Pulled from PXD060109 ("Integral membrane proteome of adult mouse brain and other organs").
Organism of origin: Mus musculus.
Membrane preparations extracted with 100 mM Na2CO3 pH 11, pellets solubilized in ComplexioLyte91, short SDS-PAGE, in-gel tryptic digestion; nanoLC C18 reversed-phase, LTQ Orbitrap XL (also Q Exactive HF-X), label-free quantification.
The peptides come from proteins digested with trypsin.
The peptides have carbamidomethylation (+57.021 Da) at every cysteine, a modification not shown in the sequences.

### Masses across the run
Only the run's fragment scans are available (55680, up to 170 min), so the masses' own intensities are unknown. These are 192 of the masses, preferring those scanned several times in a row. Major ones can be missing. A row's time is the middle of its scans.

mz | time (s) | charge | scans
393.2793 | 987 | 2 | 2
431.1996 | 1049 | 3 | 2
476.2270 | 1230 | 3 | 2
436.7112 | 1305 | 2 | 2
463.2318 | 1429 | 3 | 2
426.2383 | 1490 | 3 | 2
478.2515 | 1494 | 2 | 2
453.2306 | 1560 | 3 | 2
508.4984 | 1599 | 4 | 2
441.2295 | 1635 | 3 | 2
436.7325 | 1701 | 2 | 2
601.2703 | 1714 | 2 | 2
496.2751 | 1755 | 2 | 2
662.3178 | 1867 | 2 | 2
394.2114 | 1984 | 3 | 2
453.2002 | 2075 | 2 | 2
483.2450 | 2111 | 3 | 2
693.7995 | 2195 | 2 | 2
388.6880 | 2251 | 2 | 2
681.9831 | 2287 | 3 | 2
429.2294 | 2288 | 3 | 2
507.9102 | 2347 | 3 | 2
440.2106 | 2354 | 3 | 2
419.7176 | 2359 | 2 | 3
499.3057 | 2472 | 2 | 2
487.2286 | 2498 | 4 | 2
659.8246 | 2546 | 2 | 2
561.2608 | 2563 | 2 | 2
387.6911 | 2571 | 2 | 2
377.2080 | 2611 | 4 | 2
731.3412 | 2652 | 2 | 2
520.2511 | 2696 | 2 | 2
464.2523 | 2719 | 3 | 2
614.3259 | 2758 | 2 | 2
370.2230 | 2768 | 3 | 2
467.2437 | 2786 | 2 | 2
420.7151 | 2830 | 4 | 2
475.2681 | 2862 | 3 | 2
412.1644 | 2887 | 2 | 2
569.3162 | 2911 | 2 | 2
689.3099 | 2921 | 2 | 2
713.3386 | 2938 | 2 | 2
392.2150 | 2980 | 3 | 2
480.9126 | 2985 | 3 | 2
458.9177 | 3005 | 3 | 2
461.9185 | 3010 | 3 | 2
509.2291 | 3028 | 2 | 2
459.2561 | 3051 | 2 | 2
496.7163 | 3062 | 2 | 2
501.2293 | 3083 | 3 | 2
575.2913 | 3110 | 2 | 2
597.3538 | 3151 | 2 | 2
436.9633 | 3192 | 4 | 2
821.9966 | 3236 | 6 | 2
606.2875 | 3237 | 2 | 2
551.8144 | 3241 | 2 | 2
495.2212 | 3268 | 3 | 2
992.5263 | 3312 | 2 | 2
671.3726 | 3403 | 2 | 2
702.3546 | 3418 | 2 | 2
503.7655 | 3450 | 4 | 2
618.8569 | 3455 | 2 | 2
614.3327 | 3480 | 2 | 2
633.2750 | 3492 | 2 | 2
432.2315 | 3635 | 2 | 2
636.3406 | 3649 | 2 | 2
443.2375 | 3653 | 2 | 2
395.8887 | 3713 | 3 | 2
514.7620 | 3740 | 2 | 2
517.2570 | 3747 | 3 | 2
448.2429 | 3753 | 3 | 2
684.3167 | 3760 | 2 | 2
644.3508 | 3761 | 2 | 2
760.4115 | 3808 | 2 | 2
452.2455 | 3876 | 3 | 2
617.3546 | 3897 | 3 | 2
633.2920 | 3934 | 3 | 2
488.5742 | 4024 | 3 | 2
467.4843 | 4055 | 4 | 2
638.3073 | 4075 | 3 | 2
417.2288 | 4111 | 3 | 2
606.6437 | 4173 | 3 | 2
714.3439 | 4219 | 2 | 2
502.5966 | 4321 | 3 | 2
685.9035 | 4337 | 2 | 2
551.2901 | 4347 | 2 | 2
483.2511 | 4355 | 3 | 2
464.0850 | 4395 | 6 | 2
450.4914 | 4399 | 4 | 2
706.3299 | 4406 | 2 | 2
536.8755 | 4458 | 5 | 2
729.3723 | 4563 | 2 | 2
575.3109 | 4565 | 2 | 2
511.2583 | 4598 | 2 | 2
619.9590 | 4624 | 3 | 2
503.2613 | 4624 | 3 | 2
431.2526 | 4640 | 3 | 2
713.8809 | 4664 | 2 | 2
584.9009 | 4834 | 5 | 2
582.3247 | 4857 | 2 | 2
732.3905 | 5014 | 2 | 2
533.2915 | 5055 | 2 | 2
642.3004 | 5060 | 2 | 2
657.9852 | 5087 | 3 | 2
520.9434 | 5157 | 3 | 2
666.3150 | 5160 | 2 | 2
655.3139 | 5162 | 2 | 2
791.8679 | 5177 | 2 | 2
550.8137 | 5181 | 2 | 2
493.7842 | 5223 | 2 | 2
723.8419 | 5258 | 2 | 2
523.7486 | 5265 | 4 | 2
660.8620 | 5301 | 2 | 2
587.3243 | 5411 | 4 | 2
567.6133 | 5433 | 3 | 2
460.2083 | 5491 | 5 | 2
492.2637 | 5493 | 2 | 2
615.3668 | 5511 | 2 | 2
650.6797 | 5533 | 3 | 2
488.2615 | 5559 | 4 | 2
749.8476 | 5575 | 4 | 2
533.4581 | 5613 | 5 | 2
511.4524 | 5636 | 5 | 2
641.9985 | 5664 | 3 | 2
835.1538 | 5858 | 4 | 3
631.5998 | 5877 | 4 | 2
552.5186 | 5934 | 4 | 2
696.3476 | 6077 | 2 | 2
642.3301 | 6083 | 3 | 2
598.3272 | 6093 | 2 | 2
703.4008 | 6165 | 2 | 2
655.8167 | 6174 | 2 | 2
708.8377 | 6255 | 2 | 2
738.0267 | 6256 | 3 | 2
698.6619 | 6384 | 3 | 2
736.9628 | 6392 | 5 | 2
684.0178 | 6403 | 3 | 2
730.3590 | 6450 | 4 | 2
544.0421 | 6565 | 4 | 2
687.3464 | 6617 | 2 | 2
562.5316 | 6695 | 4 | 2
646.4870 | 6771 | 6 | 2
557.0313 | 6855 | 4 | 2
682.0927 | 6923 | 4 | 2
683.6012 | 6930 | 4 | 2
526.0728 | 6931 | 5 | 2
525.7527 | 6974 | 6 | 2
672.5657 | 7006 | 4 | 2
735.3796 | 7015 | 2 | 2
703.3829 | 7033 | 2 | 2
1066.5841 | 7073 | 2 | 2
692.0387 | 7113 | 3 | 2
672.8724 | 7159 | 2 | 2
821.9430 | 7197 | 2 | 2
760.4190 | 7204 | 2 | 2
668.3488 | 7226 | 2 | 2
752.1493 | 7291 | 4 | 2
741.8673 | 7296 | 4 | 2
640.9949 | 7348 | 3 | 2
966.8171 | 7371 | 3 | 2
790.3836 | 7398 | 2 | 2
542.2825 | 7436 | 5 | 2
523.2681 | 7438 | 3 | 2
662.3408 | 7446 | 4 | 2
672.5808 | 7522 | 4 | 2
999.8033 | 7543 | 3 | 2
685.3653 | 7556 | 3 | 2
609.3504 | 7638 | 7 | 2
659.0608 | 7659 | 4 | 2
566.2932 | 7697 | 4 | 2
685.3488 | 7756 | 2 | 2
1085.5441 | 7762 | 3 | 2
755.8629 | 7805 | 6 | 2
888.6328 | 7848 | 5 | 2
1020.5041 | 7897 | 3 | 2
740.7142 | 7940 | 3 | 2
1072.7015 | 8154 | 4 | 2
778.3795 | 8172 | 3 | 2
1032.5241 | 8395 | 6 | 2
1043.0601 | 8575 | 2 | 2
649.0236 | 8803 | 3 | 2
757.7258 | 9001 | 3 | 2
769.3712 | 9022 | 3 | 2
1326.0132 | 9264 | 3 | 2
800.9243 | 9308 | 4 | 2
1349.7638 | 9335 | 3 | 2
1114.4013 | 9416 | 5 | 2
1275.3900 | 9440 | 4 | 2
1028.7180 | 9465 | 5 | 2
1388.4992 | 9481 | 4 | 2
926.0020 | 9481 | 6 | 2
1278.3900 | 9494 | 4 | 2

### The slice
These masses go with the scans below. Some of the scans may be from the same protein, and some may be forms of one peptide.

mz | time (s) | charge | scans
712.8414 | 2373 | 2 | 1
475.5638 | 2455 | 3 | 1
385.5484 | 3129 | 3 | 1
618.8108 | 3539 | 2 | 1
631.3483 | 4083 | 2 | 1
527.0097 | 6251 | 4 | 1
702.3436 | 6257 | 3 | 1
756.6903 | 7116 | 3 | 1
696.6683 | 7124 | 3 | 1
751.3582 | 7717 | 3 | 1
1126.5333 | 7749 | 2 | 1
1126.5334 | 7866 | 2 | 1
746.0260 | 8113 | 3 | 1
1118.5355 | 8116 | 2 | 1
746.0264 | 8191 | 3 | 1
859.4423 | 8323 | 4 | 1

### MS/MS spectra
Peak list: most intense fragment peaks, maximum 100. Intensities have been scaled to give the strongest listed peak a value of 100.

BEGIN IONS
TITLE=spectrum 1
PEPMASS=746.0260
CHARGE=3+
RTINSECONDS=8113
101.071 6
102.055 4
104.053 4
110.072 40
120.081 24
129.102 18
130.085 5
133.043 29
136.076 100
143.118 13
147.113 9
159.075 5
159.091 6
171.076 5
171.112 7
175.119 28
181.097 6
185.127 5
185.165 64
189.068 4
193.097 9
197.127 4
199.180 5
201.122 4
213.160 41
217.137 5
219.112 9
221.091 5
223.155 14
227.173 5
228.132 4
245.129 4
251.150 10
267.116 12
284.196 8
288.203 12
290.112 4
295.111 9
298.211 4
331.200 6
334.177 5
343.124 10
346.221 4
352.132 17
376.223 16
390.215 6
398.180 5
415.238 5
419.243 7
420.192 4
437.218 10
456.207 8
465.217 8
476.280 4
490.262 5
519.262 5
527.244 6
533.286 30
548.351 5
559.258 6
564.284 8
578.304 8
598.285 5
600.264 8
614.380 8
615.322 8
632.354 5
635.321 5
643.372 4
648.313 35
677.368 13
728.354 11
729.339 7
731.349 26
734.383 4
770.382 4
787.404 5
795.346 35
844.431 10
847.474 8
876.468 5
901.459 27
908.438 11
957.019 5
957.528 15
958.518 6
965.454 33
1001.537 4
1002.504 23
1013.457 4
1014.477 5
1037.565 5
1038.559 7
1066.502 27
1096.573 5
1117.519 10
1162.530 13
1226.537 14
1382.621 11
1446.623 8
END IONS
Peak identities:
mz,ion
175.119,y1 +R
288.203,y2 +L
419.243,y3 +M
533.286,y4 +N
648.313,y5 +D
795.346,y6 +M(+15.99)
398.180,y6++
908.438,y7 +L
965.454,y8 +G
1066.502,y9 +T
1226.537,y10 +C
1446.623,y12 +GY
213.160,b2 +LV
376.223,b3 +Y
564.284,b5 +MG
677.368,b6 +L
847.474,b8 +LG
731.349,y6-CH4SO
844.431,y7-CH4SO
901.459,y8-CH4SO
1002.504,y9-CH4SO
1162.530,y10-CH4SO
1382.621,y12-CH4SO
185.165,a2
143.118,internal GL-CO
159.075,internal TG
171.112,internal GL
189.068,internal MG
193.097,internal GY-CO
199.180,internal LL-CO
221.091,internal GY
227.173,internal LL
267.116,internal YM-CO
284.196,internal GLL
295.111,internal YM
334.177,internal LGY
352.132,internal YMG
415.238,internal MGLL
465.217,internal YMGL
104.053,immonium M
133.043,immonium C(cam)
136.076,immonium Y
First choice: LVYMGLLGYCTGLM(+15.99)DNMLR (0.99)

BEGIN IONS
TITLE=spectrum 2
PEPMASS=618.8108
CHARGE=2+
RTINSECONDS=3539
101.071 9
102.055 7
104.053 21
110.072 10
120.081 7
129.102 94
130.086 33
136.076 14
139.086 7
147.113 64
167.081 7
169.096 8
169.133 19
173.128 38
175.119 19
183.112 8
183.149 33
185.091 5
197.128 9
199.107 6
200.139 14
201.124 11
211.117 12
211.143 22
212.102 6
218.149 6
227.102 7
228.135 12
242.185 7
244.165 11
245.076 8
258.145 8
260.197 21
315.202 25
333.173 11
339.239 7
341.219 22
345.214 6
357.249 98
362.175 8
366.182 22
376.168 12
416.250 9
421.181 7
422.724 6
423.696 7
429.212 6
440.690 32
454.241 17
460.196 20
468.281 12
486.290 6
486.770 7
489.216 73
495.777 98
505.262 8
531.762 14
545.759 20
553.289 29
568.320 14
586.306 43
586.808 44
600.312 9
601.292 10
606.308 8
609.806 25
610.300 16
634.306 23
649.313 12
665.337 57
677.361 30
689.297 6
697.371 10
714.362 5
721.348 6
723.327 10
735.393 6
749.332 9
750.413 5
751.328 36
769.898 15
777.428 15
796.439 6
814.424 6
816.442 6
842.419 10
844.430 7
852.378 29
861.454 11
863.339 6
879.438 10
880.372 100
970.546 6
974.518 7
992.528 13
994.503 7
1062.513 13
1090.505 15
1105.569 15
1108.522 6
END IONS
Peak identities:
mz,ion
147.113,y1 +K
260.197,y2 +L
357.249,y3 +P
486.290,y4 +E
777.428,y7 +PGH
495.777,y9++ +GR
1105.569,y10 +N(+0.98)
553.289,y10++
460.196,b4
751.328,b7 +PGH
376.168,b7++
880.372,b8 +E
440.690,b8++
489.216,b9++ +P
1090.505,b10 +L
545.759,b10++
129.102,y1-H2O
130.086,y1-NH3
242.185,y2-H2O
339.239,y3-H2O
468.281,y4-H2O
486.770,y9-H2O++
863.339,b8-NH3
852.378,a8
1062.513,a10
609.806,parent-H2O++
610.300,parent-NH3++
183.149,internal PL-CO
199.107,internal EP-CO
211.143,internal PL
227.102,internal EP
421.181,internal PGHE
102.055,immonium E
104.053,immonium M
110.072,immonium H
First choice: MN(+0.98)GRPGHEPLK (0.99)

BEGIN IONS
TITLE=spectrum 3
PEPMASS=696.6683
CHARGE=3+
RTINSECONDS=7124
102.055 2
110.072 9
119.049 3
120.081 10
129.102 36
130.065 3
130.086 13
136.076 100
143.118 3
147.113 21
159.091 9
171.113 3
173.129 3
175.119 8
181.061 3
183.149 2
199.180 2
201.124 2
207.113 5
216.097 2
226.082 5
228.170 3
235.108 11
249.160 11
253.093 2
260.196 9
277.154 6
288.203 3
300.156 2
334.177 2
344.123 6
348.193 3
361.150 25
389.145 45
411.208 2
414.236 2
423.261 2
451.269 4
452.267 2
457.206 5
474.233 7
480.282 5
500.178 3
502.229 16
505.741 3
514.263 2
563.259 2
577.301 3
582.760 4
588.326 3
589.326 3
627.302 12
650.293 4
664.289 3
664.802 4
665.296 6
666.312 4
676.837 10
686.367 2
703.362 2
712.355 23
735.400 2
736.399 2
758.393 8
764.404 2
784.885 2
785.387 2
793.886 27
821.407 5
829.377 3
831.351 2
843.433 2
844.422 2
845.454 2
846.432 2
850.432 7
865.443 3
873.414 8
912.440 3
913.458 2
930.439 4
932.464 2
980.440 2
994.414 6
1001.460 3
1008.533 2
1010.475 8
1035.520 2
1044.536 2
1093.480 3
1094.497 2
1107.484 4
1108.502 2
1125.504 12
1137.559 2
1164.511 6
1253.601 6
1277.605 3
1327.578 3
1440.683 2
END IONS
Peak identities:
mz,ion
147.113,y1 +K
260.196,y2 +I
423.261,y3 +Y
480.282,y4 +G
758.393,y6 +MF
873.414,y7 +D
1010.475,y8 +H
505.741,y8++
1125.504,y9 +D
563.259,y9++
1253.601,y10 +K
627.302,y10++
676.837,y11++ +V
712.355,y12++ +A
793.886,y13++ +Y
850.432,y14++ +L
226.082,b2 +(-17.03)-QN
389.145,b3 +Y
502.229,b4 +L
665.296,b5 +Y
129.102,y1-H2O
130.086,y1-NH3
1107.484,y9-H2O
784.885,y13-H2O++
361.150,a3
474.233,a4
143.118,internal AV-CO
171.113,internal AV
207.113,internal YA-CO
228.170,internal VK
235.108,internal YA
249.160,internal YL-CO
253.093,internal DH
277.154,internal YL
334.177,internal YAV
348.193,internal LYA
414.236,internal AVKD
110.072,immonium H
120.081,immonium F
136.076,immonium Y
785.387,y13-H2O++ 13C
First choice: (-17.03)-QNYLYAVKDHDMFGYIK (0.99)

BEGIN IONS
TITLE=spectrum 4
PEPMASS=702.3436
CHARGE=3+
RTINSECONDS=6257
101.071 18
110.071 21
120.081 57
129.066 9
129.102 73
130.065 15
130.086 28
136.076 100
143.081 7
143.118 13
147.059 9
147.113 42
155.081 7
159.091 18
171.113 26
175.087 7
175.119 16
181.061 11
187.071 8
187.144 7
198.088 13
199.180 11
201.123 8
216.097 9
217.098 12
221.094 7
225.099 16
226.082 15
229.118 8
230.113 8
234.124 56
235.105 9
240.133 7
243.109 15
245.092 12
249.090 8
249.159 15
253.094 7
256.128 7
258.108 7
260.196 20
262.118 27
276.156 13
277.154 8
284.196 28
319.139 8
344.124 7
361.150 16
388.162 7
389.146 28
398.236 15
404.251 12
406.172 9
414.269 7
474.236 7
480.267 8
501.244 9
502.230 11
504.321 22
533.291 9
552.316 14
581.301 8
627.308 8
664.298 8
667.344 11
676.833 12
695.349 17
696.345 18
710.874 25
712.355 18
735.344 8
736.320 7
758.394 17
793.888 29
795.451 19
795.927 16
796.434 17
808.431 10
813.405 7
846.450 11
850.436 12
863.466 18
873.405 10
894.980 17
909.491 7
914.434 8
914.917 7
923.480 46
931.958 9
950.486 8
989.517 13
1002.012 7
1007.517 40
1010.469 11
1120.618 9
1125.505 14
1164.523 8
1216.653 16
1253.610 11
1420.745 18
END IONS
Against scan 3, the neutral mass is about 17.03 Da heavier. Recurring here: scan 3's y8, y9, y10, y10++, y11++, y12++, y13++ and y14++. Shifted by that mass: scan 3's b2 to 243.109, b3 to 406.172.
Peak identities:
mz,ion
147.113,y1 +K
260.196,y2 +I
758.394,y6
873.405,y7 +D
1010.469,y8 +H
1125.505,y9 +D
1253.610,y10 +K
627.308,y10++
676.833,y11++ +V
712.355,y12++ +A
793.888,y13++ +Y
850.436,y14++ +L
931.958,y15++ +Y
243.109,b2 +QN
406.172,b3 +Y
129.102,y1-H2O
130.086,y1-NH3
225.099,b2-H2O
226.082,b2-NH3
388.162,b3-H2O
389.146,b3-NH3
501.244,b4-H2O
502.230,b4-NH3
664.298,b5-H2O
735.344,b6-H2O
736.320,b6-NH3
914.917,b15-NH3++
101.071,a1
696.345,parent-H2O+++
110.071,immonium H
120.081,immonium F
136.076,immonium Y
First choice: QNYLYAVKDHDMFGYIK (0.99)
Apparently also in the isolation window: NFGPTGIGFGGLTQQVEKKE (3+, m/z 703.03): b2 262.118, y2 276.156, b3 319.139, y3 404.251, y4 533.291, y11 1216.653, y13 1420.745

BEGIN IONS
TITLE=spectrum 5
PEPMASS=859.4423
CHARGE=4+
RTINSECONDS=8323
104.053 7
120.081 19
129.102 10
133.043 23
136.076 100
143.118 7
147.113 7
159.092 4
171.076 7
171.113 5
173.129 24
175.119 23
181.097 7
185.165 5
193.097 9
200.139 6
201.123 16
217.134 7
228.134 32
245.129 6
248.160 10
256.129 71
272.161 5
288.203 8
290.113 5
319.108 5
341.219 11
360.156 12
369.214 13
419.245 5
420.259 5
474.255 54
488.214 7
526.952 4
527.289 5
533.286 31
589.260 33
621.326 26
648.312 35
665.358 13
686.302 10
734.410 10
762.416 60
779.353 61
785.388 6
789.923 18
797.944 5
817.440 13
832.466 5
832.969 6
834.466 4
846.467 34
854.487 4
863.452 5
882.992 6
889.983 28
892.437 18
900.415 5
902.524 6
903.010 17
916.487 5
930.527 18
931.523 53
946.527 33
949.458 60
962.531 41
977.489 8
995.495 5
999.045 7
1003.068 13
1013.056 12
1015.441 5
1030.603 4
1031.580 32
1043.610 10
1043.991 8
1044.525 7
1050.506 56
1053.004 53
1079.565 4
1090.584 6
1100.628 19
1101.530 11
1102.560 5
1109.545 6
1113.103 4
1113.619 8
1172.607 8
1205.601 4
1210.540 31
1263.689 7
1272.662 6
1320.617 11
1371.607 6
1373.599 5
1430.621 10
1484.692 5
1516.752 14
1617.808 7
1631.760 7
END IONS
Compared with scan 1, the neutral mass is about 1198.68 Da heavier. The peaks in common include scan 1's y1, y2, y3, y4 and y5.
Peak identities:
mz,ion
175.119,y1 +R
288.203,y2 +L
419.245,y3 +M
533.286,y4 +N
648.312,y5 +D
779.353,y6 +M
892.437,y7 +L
949.458,y8 +G
1050.506,y9 +T
1210.540,y10 +C
1373.599,y11 +Y
1430.621,y12 +G
1617.808,y28++
201.123,b2 +SL
962.531,b9
889.983,b16++
946.527,b17++ +L
1003.068,b18++ +L
1031.580,b19++ +G
1113.103,b20++ +Y
1101.530,y19-H2O++
173.129,a2
143.118,internal GL-CO
171.113,internal GL
200.139,internal LN-CO
228.134,internal LN
272.161,internal TGL
319.108,internal CTG
341.219,internal GLLG
360.156,internal LMD
420.259,internal PPPK
665.358,internal PPKLND
104.053,immonium M
133.043,immonium C(cam)
136.076,immonium Y
First choice: SLPPPKLNDPRLVYMGLLGYCTGLMDNMLR (0.99)

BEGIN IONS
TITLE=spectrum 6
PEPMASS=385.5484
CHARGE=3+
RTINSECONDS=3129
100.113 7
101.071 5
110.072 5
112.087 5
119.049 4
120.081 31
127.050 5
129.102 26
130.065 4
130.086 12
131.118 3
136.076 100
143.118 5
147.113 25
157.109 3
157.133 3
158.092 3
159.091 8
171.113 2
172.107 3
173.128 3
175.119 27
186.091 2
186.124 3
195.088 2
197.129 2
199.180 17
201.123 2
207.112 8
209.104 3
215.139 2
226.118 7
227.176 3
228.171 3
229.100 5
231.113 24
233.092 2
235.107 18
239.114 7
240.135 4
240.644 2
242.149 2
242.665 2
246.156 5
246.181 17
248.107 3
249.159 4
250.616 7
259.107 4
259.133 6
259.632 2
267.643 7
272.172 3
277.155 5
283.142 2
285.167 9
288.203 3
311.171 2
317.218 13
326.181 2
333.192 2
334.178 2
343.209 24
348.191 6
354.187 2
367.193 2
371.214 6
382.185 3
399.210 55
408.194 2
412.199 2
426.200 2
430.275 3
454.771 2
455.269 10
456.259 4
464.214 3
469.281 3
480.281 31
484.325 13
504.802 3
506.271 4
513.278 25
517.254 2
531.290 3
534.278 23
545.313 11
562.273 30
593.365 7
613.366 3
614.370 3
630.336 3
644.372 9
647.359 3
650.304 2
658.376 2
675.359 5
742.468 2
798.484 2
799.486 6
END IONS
Peak identities:
mz,ion
147.113,y1 +K
246.181,y2 +V
317.218,y3 +A
480.281,y4 +Y
240.644,y4++
593.365,y5 +L
285.167,b2 +RQ
399.210,b3 +N
562.273,b4 +Y
675.359,b5 +L
129.102,y1-H2O
130.086,y1-NH3
228.171,y2-H2O
382.185,b3-NH3
371.214,a3
534.278,a4
647.359,a5
334.178,internal YAV
348.191,internal LYA
101.071,immonium Q
112.087,immonium R-NH3
136.076,immonium Y
First choice: RQNYLYAVK (0.99)

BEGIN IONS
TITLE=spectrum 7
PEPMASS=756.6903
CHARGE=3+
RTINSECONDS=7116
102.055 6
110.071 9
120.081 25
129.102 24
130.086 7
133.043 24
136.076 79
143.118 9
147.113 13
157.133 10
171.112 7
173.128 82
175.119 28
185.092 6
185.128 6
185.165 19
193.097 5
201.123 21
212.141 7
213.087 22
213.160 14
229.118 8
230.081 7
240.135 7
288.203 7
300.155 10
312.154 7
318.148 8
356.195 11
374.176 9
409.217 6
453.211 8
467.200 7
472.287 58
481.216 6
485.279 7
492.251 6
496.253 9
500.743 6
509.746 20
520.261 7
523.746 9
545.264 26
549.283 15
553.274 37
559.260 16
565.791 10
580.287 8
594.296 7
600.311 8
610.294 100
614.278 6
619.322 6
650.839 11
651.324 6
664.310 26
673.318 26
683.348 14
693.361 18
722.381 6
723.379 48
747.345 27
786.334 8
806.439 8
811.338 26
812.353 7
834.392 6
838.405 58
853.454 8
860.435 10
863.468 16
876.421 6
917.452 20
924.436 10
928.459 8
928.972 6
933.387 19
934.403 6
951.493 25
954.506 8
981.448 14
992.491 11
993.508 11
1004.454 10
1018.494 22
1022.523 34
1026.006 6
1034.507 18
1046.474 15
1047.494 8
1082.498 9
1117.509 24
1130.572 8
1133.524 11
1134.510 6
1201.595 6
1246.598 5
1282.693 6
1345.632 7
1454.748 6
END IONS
Peak identities:
mz,ion
175.119,y1 +R
288.203,y2 +L
811.338,y6
924.436,y7 +L
981.448,y8 +G
1082.498,y9 +T
213.160,b2 +LV
580.287,b5 +YM(+15.99)G
693.361,b6 +L
806.439,b7 +L
863.468,b8 +G
185.165,a2
133.043,immonium C(cam)
136.076,immonium Y
First choice: LVYM(+15.99)GLLGYCTGLM(+31.99)DNMLR (0.40) or LVYM(+15.99)GLLGYCTGLMDNM(+31.99)LR (0.30) or none of these (0.30)
Positional isomers that this scan does not fully resolve.

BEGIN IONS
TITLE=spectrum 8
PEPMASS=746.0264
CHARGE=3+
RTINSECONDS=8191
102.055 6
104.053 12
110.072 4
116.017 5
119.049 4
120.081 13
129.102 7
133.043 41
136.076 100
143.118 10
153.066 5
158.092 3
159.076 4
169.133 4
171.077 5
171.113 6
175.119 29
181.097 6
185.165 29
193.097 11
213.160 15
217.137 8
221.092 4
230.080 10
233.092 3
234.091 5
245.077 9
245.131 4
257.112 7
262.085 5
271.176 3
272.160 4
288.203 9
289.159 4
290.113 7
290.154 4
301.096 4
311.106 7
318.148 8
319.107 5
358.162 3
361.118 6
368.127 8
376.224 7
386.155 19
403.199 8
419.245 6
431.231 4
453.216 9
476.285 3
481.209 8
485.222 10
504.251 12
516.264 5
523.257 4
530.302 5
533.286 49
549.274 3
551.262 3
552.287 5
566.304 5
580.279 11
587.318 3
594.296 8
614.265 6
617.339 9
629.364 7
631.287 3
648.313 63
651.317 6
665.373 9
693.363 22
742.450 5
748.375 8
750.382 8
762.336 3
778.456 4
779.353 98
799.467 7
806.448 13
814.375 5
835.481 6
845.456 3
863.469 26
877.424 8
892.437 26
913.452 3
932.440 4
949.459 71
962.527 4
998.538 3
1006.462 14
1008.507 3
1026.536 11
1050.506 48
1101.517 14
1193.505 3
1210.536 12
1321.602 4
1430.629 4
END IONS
Same precursor as scan 1. A modification may sit on another residue here, which would move the fragments between the two sites. Shared peaks include that scan's b2, b3, y1, y2, y3, y4 and y5.
Peak identities:
mz,ion
175.119,y1 +R
288.203,y2 +L
419.245,y3 +M
533.286,y4 +N
648.313,y5 +D
779.353,y6 +M
892.437,y7 +L
949.459,y8 +G
1050.506,y9 +T
1210.536,y10 +C
1430.629,y12 +GY
213.160,b2 +LV
376.224,b3 +Y
523.257,b4 +M(+15.99)
580.279,b5 +G
693.363,b6 +L
806.448,b7 +L
863.469,b8 +G
1026.536,b9 +Y
158.092,y1-NH3
271.176,y2-NH3
516.264,y4-NH3
631.287,y5-NH3
932.440,y8-NH3
1193.505,y10-NH3
629.364,b6-CH4SO
742.450,b7-CH4SO
799.467,b8-CH4SO
845.456,b8-H2O
185.165,a2
552.287,a5
665.373,a6
778.456,a7
998.538,a9
143.118,internal GL-CO
159.076,internal TG
171.113,internal GL
193.097,internal GY-CO
217.137,internal LM-CO
221.092,internal GY
234.091,internal CT-CO
245.131,internal LM
262.085,internal CT
272.160,internal TGL
301.096,internal CTG-H2O
311.106,internal YM(+15.99)
318.148,internal M(+15.99)GL
319.107,internal CTG
361.118,internal MDN
368.127,internal YM(+15.99)G
403.199,internal TGLM
431.231,internal M(+15.99)GLL
481.209,internal YM(+15.99)GL
104.053,immonium M
133.043,immonium C(cam)
136.076,immonium Y
First choice: LVYM(+15.99)GLLGYCTGLMDNMLR (0.99)

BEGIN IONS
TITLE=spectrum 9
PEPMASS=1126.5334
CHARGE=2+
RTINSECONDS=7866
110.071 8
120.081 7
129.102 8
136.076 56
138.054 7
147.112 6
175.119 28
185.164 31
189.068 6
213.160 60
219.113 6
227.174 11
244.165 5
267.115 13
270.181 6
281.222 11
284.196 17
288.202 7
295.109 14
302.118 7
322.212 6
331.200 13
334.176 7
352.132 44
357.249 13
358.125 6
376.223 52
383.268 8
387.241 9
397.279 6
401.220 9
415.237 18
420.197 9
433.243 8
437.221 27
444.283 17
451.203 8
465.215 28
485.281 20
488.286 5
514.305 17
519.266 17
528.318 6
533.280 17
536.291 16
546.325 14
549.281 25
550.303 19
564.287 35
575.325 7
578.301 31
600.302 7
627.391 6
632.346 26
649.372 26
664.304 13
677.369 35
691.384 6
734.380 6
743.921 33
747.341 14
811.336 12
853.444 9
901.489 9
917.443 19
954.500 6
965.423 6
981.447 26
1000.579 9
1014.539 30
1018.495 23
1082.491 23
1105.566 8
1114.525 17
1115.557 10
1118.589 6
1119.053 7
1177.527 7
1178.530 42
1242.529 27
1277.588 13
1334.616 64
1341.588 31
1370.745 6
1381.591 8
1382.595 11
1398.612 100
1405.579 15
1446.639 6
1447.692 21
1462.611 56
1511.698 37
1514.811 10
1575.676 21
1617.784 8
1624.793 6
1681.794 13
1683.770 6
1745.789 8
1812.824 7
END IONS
Against scan 8, the neutral mass is about 15.99 Da heavier. Recurring here: that scan's b2, b3, y1 and y2. Moved by the same mass: scan 8's y4 to 549.281, y5 to 664.304.
Peak identities:
mz,ion
175.119,y1 +R
288.202,y2 +L
549.281,y4 +NM(+15.99)
664.304,y5 +D
811.336,y6 +M(+15.99)
981.447,y8 +GL
1082.491,y9 +T
1242.529,y10 +C
1405.579,y11 +Y
1462.611,y12 +G
1575.676,y13 +L
1745.789,y15 +GL
213.160,b2 +LV
376.223,b3 +Y
564.287,b5 +MG
677.369,b6 +L
485.281,y4-CH4SO
747.341,y6-CH4SO
917.443,y8-CH4SO
1018.495,y9-CH4SO
1178.530,y10-CH4SO
1341.588,y11-CH4SO
1398.612,y12-CH4SO
1511.698,y13-CH4SO
1681.794,y15-CH4SO
185.164,a2
536.291,a5
649.372,a6
284.196,internal GLL
334.176,internal LGY
352.132,internal YMG
415.237,internal MGLL
451.203,internal VYMG
465.215,internal YMGL
136.076,immonium Y
First choice: LVYMGLLGYCTGLM(+15.99)DNM(+15.99)LR (0.99)

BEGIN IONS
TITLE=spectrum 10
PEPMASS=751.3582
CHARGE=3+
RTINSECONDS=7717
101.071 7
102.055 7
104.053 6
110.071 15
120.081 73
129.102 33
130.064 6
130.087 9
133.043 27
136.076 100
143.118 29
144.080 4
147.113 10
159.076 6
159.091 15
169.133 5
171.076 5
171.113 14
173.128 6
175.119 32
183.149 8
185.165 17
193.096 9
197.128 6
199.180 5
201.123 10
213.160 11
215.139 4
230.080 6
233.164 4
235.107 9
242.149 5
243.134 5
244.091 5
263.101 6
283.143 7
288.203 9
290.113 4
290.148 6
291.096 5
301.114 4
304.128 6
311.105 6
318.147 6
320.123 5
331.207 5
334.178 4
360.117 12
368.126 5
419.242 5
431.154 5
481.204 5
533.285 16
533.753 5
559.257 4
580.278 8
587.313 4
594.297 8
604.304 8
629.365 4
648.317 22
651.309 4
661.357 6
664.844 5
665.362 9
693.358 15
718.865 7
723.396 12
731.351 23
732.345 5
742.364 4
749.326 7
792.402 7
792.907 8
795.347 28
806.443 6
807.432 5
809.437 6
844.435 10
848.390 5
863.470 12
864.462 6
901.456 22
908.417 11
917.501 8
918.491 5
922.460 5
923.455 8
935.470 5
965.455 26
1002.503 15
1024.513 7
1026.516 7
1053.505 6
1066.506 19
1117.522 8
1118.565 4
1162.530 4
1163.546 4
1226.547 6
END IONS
Same neutral mass as scan 9, in a different charge state, but 2 min earlier. A modification may sit on another residue here, which would move the fragments between the two sites. Recurring here: that scan's b2, y1 and y2.
Peak identities:
mz,ion
175.119,y1 +R
288.203,y2 +L
419.242,y3 +M
533.285,y4 +N
648.317,y5 +D
795.347,y6 +M(+15.99)
908.417,y7 +L
965.455,y8 +G
1066.506,y9 +T
533.753,y9++
1226.547,y10 +C
213.160,b2 +LV
580.278,b5 +YM(+15.99)G
693.358,b6 +L
806.443,b7 +L
863.470,b8 +G
1026.516,b9 +Y
731.351,y6-CH4SO
844.435,y7-CH4SO
901.456,y8-CH4SO
1002.503,y9-CH4SO
1162.530,y10-CH4SO
629.365,b6-CH4SO
185.165,a2
318.147,internal M(+15.99)GL
334.178,internal LGY
368.126,internal YM(+15.99)G
104.053,immonium M
133.043,immonium C(cam)
136.076,immonium Y
First choice: LVYM(+15.99)GLLGYCTGLM(+15.99)DNMLR (0.99)

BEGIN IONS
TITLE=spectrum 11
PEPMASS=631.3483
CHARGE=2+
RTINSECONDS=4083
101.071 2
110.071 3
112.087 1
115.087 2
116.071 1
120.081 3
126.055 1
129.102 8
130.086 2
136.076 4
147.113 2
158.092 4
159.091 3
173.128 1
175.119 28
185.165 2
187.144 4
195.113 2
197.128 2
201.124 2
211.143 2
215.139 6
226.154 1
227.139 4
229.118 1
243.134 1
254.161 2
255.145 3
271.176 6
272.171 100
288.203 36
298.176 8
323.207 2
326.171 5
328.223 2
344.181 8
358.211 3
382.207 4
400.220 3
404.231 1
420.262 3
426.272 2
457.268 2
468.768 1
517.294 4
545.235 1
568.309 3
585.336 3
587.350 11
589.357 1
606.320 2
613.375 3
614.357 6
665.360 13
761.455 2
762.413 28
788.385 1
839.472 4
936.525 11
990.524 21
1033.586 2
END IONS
Peak identities:
mz,ion
175.119,y1 +R
272.171,y2 +P
839.472,y7
936.525,y8 +P
468.768,y8++
1033.586,y9 +P
517.294,y9++
229.118,b2 +(+27.99)-SL
326.171,b3 +P
761.455,b7
990.524,b9 +ND
158.092,y1-NH3
254.161,y2-H2O
255.145,y2-NH3
201.124,a2
298.176,a3
195.113,internal PP
211.143,internal LP
226.154,internal PK
323.207,internal PPK
420.262,internal PPPK
568.309,internal PKLND
665.360,internal PPKLND
112.087,immonium R-NH3
First choice: (+27.99)-SLPPPKLNDPR (0.60) or S(+27.99)LPPPKLNDPR (0.30)
Positional isomers that this scan does not fully resolve.

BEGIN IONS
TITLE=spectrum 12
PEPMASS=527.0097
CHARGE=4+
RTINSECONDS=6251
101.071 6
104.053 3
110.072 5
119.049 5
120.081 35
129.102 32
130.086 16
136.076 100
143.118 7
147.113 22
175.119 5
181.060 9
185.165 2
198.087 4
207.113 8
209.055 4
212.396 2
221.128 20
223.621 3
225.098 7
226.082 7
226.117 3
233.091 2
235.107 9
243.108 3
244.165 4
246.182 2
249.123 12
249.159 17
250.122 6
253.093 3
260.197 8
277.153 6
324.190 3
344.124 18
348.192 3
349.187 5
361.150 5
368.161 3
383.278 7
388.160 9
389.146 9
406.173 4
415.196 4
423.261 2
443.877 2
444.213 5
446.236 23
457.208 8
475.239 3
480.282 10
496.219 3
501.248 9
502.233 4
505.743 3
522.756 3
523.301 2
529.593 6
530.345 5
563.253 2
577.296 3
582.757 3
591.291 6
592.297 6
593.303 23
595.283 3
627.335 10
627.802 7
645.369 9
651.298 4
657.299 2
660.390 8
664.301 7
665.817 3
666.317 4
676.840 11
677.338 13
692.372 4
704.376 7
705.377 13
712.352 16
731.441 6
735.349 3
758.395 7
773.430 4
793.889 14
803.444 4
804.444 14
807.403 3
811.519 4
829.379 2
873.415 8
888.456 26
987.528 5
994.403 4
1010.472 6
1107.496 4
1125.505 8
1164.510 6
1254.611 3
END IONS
Same neutral mass as scan 4, at another charge and at about the same time. Shared peaks include scan 4's y2, y6, y7, y8, y9, y11++, y12++ and y13++.
Peak identities:
mz,ion
147.113,y1 +K
260.197,y2 +I
423.261,y3 +Y
480.282,y4 +G
758.395,y6 +MF
873.415,y7 +D
1010.472,y8 +H
505.743,y8++
1125.505,y9 +D
563.253,y9++
676.840,y11++ +VK
712.352,y12++ +A
475.239,y12+++
793.889,y13++ +Y
529.593,y13+++
243.108,b2 +QN
406.173,b3 +Y
129.102,y1-H2O
130.086,y1-NH3
1107.496,y9-H2O
225.098,b2-H2O
226.082,b2-NH3
388.160,b3-H2O
389.146,b3-NH3
501.248,b4-H2O
502.233,b4-NH3
664.301,b5-H2O
735.349,b6-H2O
665.817,b11-NH3++
101.071,a1
522.756,parent-NH3++++
207.113,internal YA-CO
235.107,internal YA
249.159,internal YL-CO
253.093,internal DH
277.153,internal YL
348.192,internal LYA
368.161,internal FGY
104.053,immonium M
110.072,immonium H
120.081,immonium F
136.076,immonium Y
666.317,b11-NH3++ 13C
677.338,y11++ 13C
First choice: QNYLYAVKDHDMFGYIK (0.99)
Apparently also in the isolation window: RLLFDQDVFPSSR (3+, m/z 527.28): y1 175.119, b3 383.278, y4 446.236, b4 530.345, y5 593.303, b5 645.369, y6 692.372, b6 773.430, y7 807.403, b7 888.456, b8 987.528

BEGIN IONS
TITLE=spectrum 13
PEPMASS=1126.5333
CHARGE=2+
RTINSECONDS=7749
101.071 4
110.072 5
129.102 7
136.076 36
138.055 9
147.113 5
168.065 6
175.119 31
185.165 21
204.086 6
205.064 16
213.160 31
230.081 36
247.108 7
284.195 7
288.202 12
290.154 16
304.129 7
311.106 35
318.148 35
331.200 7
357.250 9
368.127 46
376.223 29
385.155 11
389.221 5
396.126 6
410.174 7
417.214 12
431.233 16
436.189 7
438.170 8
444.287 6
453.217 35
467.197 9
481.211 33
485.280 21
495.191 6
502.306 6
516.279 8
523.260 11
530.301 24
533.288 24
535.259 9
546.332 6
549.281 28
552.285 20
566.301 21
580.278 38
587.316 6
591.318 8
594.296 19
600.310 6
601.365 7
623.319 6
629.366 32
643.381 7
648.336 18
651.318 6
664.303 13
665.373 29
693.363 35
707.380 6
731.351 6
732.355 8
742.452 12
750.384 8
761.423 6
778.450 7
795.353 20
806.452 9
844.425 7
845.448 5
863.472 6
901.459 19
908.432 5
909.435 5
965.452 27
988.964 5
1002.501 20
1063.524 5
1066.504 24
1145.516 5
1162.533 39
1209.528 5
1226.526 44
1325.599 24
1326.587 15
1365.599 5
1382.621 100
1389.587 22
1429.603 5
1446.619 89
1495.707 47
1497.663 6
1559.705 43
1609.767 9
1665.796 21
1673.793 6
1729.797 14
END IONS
The same precursor as scan 9, but 2 min earlier. A modification may sit on another residue here, which would move the fragments between the two sites. Shared peaks include scan 9's b2, b3, y1, y2, y4 and y5.
Peak identities:
mz,ion
175.119,y1 +R
288.202,y2 +L
549.281,y4 +NM(+15.99)
664.303,y5 +D
795.353,y6 +M
908.432,y7 +L
965.452,y8 +G
1066.504,y9 +T
1226.526,y10 +C
1389.587,y11 +Y
1446.619,y12 +G
1559.705,y13 +L
1729.797,y15 +GL
213.160,b2 +LV
376.223,b3 +Y
523.260,b4 +M(+15.99)
580.278,b5 +G
693.363,b6 +L
806.452,b7 +L
863.472,b8 +G
485.280,y4-CH4SO
600.310,y5-CH4SO
731.351,y6-CH4SO
901.459,y8-CH4SO
1002.501,y9-CH4SO
1162.533,y10-CH4SO
1325.599,y11-CH4SO
1382.621,y12-CH4SO
1429.603,y12-NH3
1495.707,y13-CH4SO
516.279,b5-CH4SO
629.366,b6-CH4SO
742.452,b7-CH4SO
845.448,b8-H2O
185.165,a2
552.285,a5
665.373,a6
778.450,a7
284.195,internal GLL
318.148,internal M(+15.99)GL
368.127,internal YM(+15.99)G
410.174,internal VYM(+15.99)
431.233,internal M(+15.99)GLL
467.197,internal VYM(+15.99)G
481.211,internal YM(+15.99)GL
136.076,immonium Y
909.435,y7 13C
First choice: LVYM(+15.99)GLLGYCTGLMDNM(+15.99)LR (0.95)

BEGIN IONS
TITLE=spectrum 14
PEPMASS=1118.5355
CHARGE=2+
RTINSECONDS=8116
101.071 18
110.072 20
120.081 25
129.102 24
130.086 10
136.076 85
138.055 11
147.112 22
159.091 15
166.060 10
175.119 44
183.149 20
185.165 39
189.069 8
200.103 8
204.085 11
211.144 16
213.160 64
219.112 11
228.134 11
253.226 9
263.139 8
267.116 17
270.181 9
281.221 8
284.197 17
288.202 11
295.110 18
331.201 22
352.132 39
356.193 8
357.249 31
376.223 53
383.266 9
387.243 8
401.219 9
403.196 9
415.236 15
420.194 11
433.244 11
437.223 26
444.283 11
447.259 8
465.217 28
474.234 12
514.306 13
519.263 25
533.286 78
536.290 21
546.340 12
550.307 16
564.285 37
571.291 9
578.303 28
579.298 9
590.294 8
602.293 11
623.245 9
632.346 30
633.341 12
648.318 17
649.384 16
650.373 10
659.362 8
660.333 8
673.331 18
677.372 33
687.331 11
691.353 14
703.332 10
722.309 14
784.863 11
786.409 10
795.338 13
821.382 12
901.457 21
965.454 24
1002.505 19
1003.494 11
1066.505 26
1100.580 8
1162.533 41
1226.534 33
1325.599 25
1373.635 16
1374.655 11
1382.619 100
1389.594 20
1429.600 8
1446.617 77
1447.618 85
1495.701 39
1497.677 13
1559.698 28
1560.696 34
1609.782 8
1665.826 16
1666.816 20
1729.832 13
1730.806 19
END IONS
Same neutral mass as scan 1, at another charge and at about the same time. Recurring here: scan 1's y1, y2, y4, y5, y8, y9, y10 and y12.
Peak identities:
mz,ion
175.119,y1 +R
288.202,y2 +L
533.286,y4 +NM
648.318,y5 +D
965.454,y8 +GLM(+15.99)
1066.505,y9 +T
1226.534,y10 +C
1389.594,y11 +Y
1446.617,y12 +G
1559.698,y13 +L
213.160,b2 +LV
376.223,b3 +Y
564.285,b5 +MG
677.372,b6 +L
901.457,y8-CH4SO
1002.505,y9-CH4SO
1162.533,y10-CH4SO
1325.599,y11-CH4SO
1382.619,y12-CH4SO
1429.600,y12-NH3
1495.701,y13-CH4SO
659.362,b6-H2O
185.165,a2
536.290,a5
284.197,internal GLL
352.132,internal YMG
415.236,internal MGLL
447.259,internal LLGY
465.217,internal YMGL
136.076,immonium Y
1447.618,y12 13C
1560.696,y13 13C
First choice: LVYMGLLGYCTGLM(+15.99)DNMLR (0.99)

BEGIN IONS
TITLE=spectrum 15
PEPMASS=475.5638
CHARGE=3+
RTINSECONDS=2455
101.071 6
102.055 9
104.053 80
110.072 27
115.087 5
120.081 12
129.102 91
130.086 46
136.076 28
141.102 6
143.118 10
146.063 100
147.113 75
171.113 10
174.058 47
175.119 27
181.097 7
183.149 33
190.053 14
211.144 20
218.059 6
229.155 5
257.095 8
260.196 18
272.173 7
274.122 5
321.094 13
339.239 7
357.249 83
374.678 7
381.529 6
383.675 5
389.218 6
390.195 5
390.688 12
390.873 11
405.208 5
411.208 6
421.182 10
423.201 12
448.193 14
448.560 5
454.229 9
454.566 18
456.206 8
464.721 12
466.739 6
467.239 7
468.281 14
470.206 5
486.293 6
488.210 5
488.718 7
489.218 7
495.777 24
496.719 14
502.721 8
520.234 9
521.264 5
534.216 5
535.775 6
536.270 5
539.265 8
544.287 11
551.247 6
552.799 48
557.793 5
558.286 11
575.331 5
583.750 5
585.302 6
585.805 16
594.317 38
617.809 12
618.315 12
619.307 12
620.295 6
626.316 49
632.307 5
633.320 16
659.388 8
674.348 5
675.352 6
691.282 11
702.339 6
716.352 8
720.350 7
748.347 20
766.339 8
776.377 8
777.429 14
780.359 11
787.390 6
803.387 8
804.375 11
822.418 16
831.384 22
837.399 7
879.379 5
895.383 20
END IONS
Compared with scan 2, the neutral mass is about 188.06 Da heavier. Recurring here: scan 2's y1, y2, y3, y4, y7 and y9++.
Peak identities:
mz,ion
147.113,y1 +K
260.196,y2 +L
357.249,y3 +P
486.293,y4 +E
777.429,y7 +PGH
389.218,y7++
495.777,y9++ +GR
552.799,y10++ +N
626.316,y11++ +M(+15.99)
174.058,b1 +(+42.01)-M
321.094,b2 +M(+15.99)
129.102,y1-H2O
130.086,y1-NH3
339.239,y3-H2O
468.281,y4-H2O
544.287,y10-NH3++
594.317,y11-CH4SO++
617.809,y11-NH3++
257.095,b2-CH4SO
146.063,a1
454.229,parent-CH4SO+++
183.149,internal PL-CO
211.144,internal PL
421.182,internal PGHE
102.055,immonium E
104.053,immonium M
110.072,immonium H
618.315,y11-NH3++ 13C
First choice: (+42.01)-MM(+15.99)NGRPGHEPLK (0.80) or (+42.01)-M(+15.99)MNGRPGHEPLK (0.20)
Positional isomers that this scan does not fully resolve.

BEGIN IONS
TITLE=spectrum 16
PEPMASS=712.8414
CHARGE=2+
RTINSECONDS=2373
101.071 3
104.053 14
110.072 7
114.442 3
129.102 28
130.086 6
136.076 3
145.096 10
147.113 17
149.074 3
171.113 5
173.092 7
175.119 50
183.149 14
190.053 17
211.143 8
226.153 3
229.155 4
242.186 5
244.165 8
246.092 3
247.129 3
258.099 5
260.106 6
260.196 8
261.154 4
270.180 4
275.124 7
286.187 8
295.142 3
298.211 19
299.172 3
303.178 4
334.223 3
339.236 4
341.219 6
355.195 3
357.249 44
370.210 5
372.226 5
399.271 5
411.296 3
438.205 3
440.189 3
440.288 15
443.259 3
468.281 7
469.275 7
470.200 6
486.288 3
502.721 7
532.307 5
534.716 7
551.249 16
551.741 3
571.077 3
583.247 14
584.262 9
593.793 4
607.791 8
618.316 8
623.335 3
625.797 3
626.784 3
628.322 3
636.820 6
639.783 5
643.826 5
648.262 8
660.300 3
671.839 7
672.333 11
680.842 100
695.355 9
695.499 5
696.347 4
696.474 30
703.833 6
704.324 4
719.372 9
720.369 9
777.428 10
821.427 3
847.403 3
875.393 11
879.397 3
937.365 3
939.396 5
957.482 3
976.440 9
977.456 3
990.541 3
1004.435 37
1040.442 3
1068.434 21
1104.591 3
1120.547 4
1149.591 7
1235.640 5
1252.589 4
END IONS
Compared with scan 2, this peptide measures about 188.06 Da heavier. The peaks in common include scan 2's y1, y2, y3, y4 and y7. Moved by the same mass, divided by the ion's charge: that scan's b4 to 648.262 (b5 here), b7 to 939.396 (b8 here), b7++ to 470.200 (b8++ here), b8 to 1068.434 (b9 here), b8++ to 534.716 (b9++ here).
Peak identities:
mz,ion
147.113,y1 +K
260.196,y2 +L
357.249,y3 +P
486.288,y4 +E
777.428,y7 +PGH
990.541,y9 +GR
1104.591,y10 +N
1235.640,y11 +M
618.316,y11++
190.053,b1 +(+42.01)-M(+15.99)
648.262,b5
939.396,b8 +PGH
470.200,b8++
1068.434,b9 +E
534.716,b9++
583.247,b10++ +P
639.783,b11++ +L
129.102,y1-H2O
130.086,y1-NH3
242.186,y2-H2O
339.236,y3-H2O
468.281,y4-H2O
469.275,y4-NH3
584.262,b5-CH4SO
875.393,b8-CH4SO
1004.435,b9-CH4SO
1040.442,a9
680.842,parent-CH4SO++
703.833,parent-H2O++
704.324,parent-NH3++
104.053,immonium M
110.072,immonium H
First choice: (+42.01)-M(+15.99)MNGRPGHEPLK (0.99)

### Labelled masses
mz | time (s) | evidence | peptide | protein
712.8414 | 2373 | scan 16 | (+42.01)-M(+15.99)MNGRPGHEPLK | Ndufc2
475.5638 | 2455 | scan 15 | (+42.01)-MM(+15.99)NGRPGHEPLK (site uncertain) | Ndufc2
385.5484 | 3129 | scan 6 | RQNYLYAVK | Ndufc2
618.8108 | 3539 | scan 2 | MN(+0.98)GRPGHEPLK | Ndufc2
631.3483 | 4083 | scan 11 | (+27.99)-SLPPPKLNDPR (site uncertain) | Ndufc2
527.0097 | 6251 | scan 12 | QNYLYAVKDHDMFGYIK | Ndufc2
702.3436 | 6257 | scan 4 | QNYLYAVKDHDMFGYIK | Ndufc2
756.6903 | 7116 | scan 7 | LVYM(+15.99)GLLGYCTGLM(+31.99)DNMLR (only a guess) | Ndufc2, if the peptide is right
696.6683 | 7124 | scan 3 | (-17.03)-QNYLYAVKDHDMFGYIK | Ndufc2
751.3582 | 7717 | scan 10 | LVYM(+15.99)GLLGYCTGLM(+15.99)DNMLR | Ndufc2
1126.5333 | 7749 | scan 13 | LVYM(+15.99)GLLGYCTGLMDNM(+15.99)LR | Ndufc2
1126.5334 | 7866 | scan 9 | LVYMGLLGYCTGLM(+15.99)DNM(+15.99)LR | Ndufc2
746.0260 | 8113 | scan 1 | LVYMGLLGYCTGLM(+15.99)DNMLR | Ndufc2
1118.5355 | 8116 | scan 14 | LVYMGLLGYCTGLM(+15.99)DNMLR | Ndufc2
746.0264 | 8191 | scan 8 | LVYM(+15.99)GLLGYCTGLMDNMLR | Ndufc2
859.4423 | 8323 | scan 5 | SLPPPKLNDPRLVYMGLLGYCTGLMDNMLR | Ndufc2

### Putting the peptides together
- Scans 1, 2, 3, 4, 5, 6, 8, 9, 10, 11, 12, 13, 14, 15 and 16: 7 peptides of NADH dehydrogenase [ubiquinone] 1 subunit C2 (Ndufc2, Q9CQ54). These scans cover residues 1-12, 20-49 and 78-95 of its 120 residues. Scan 7 may belong here too.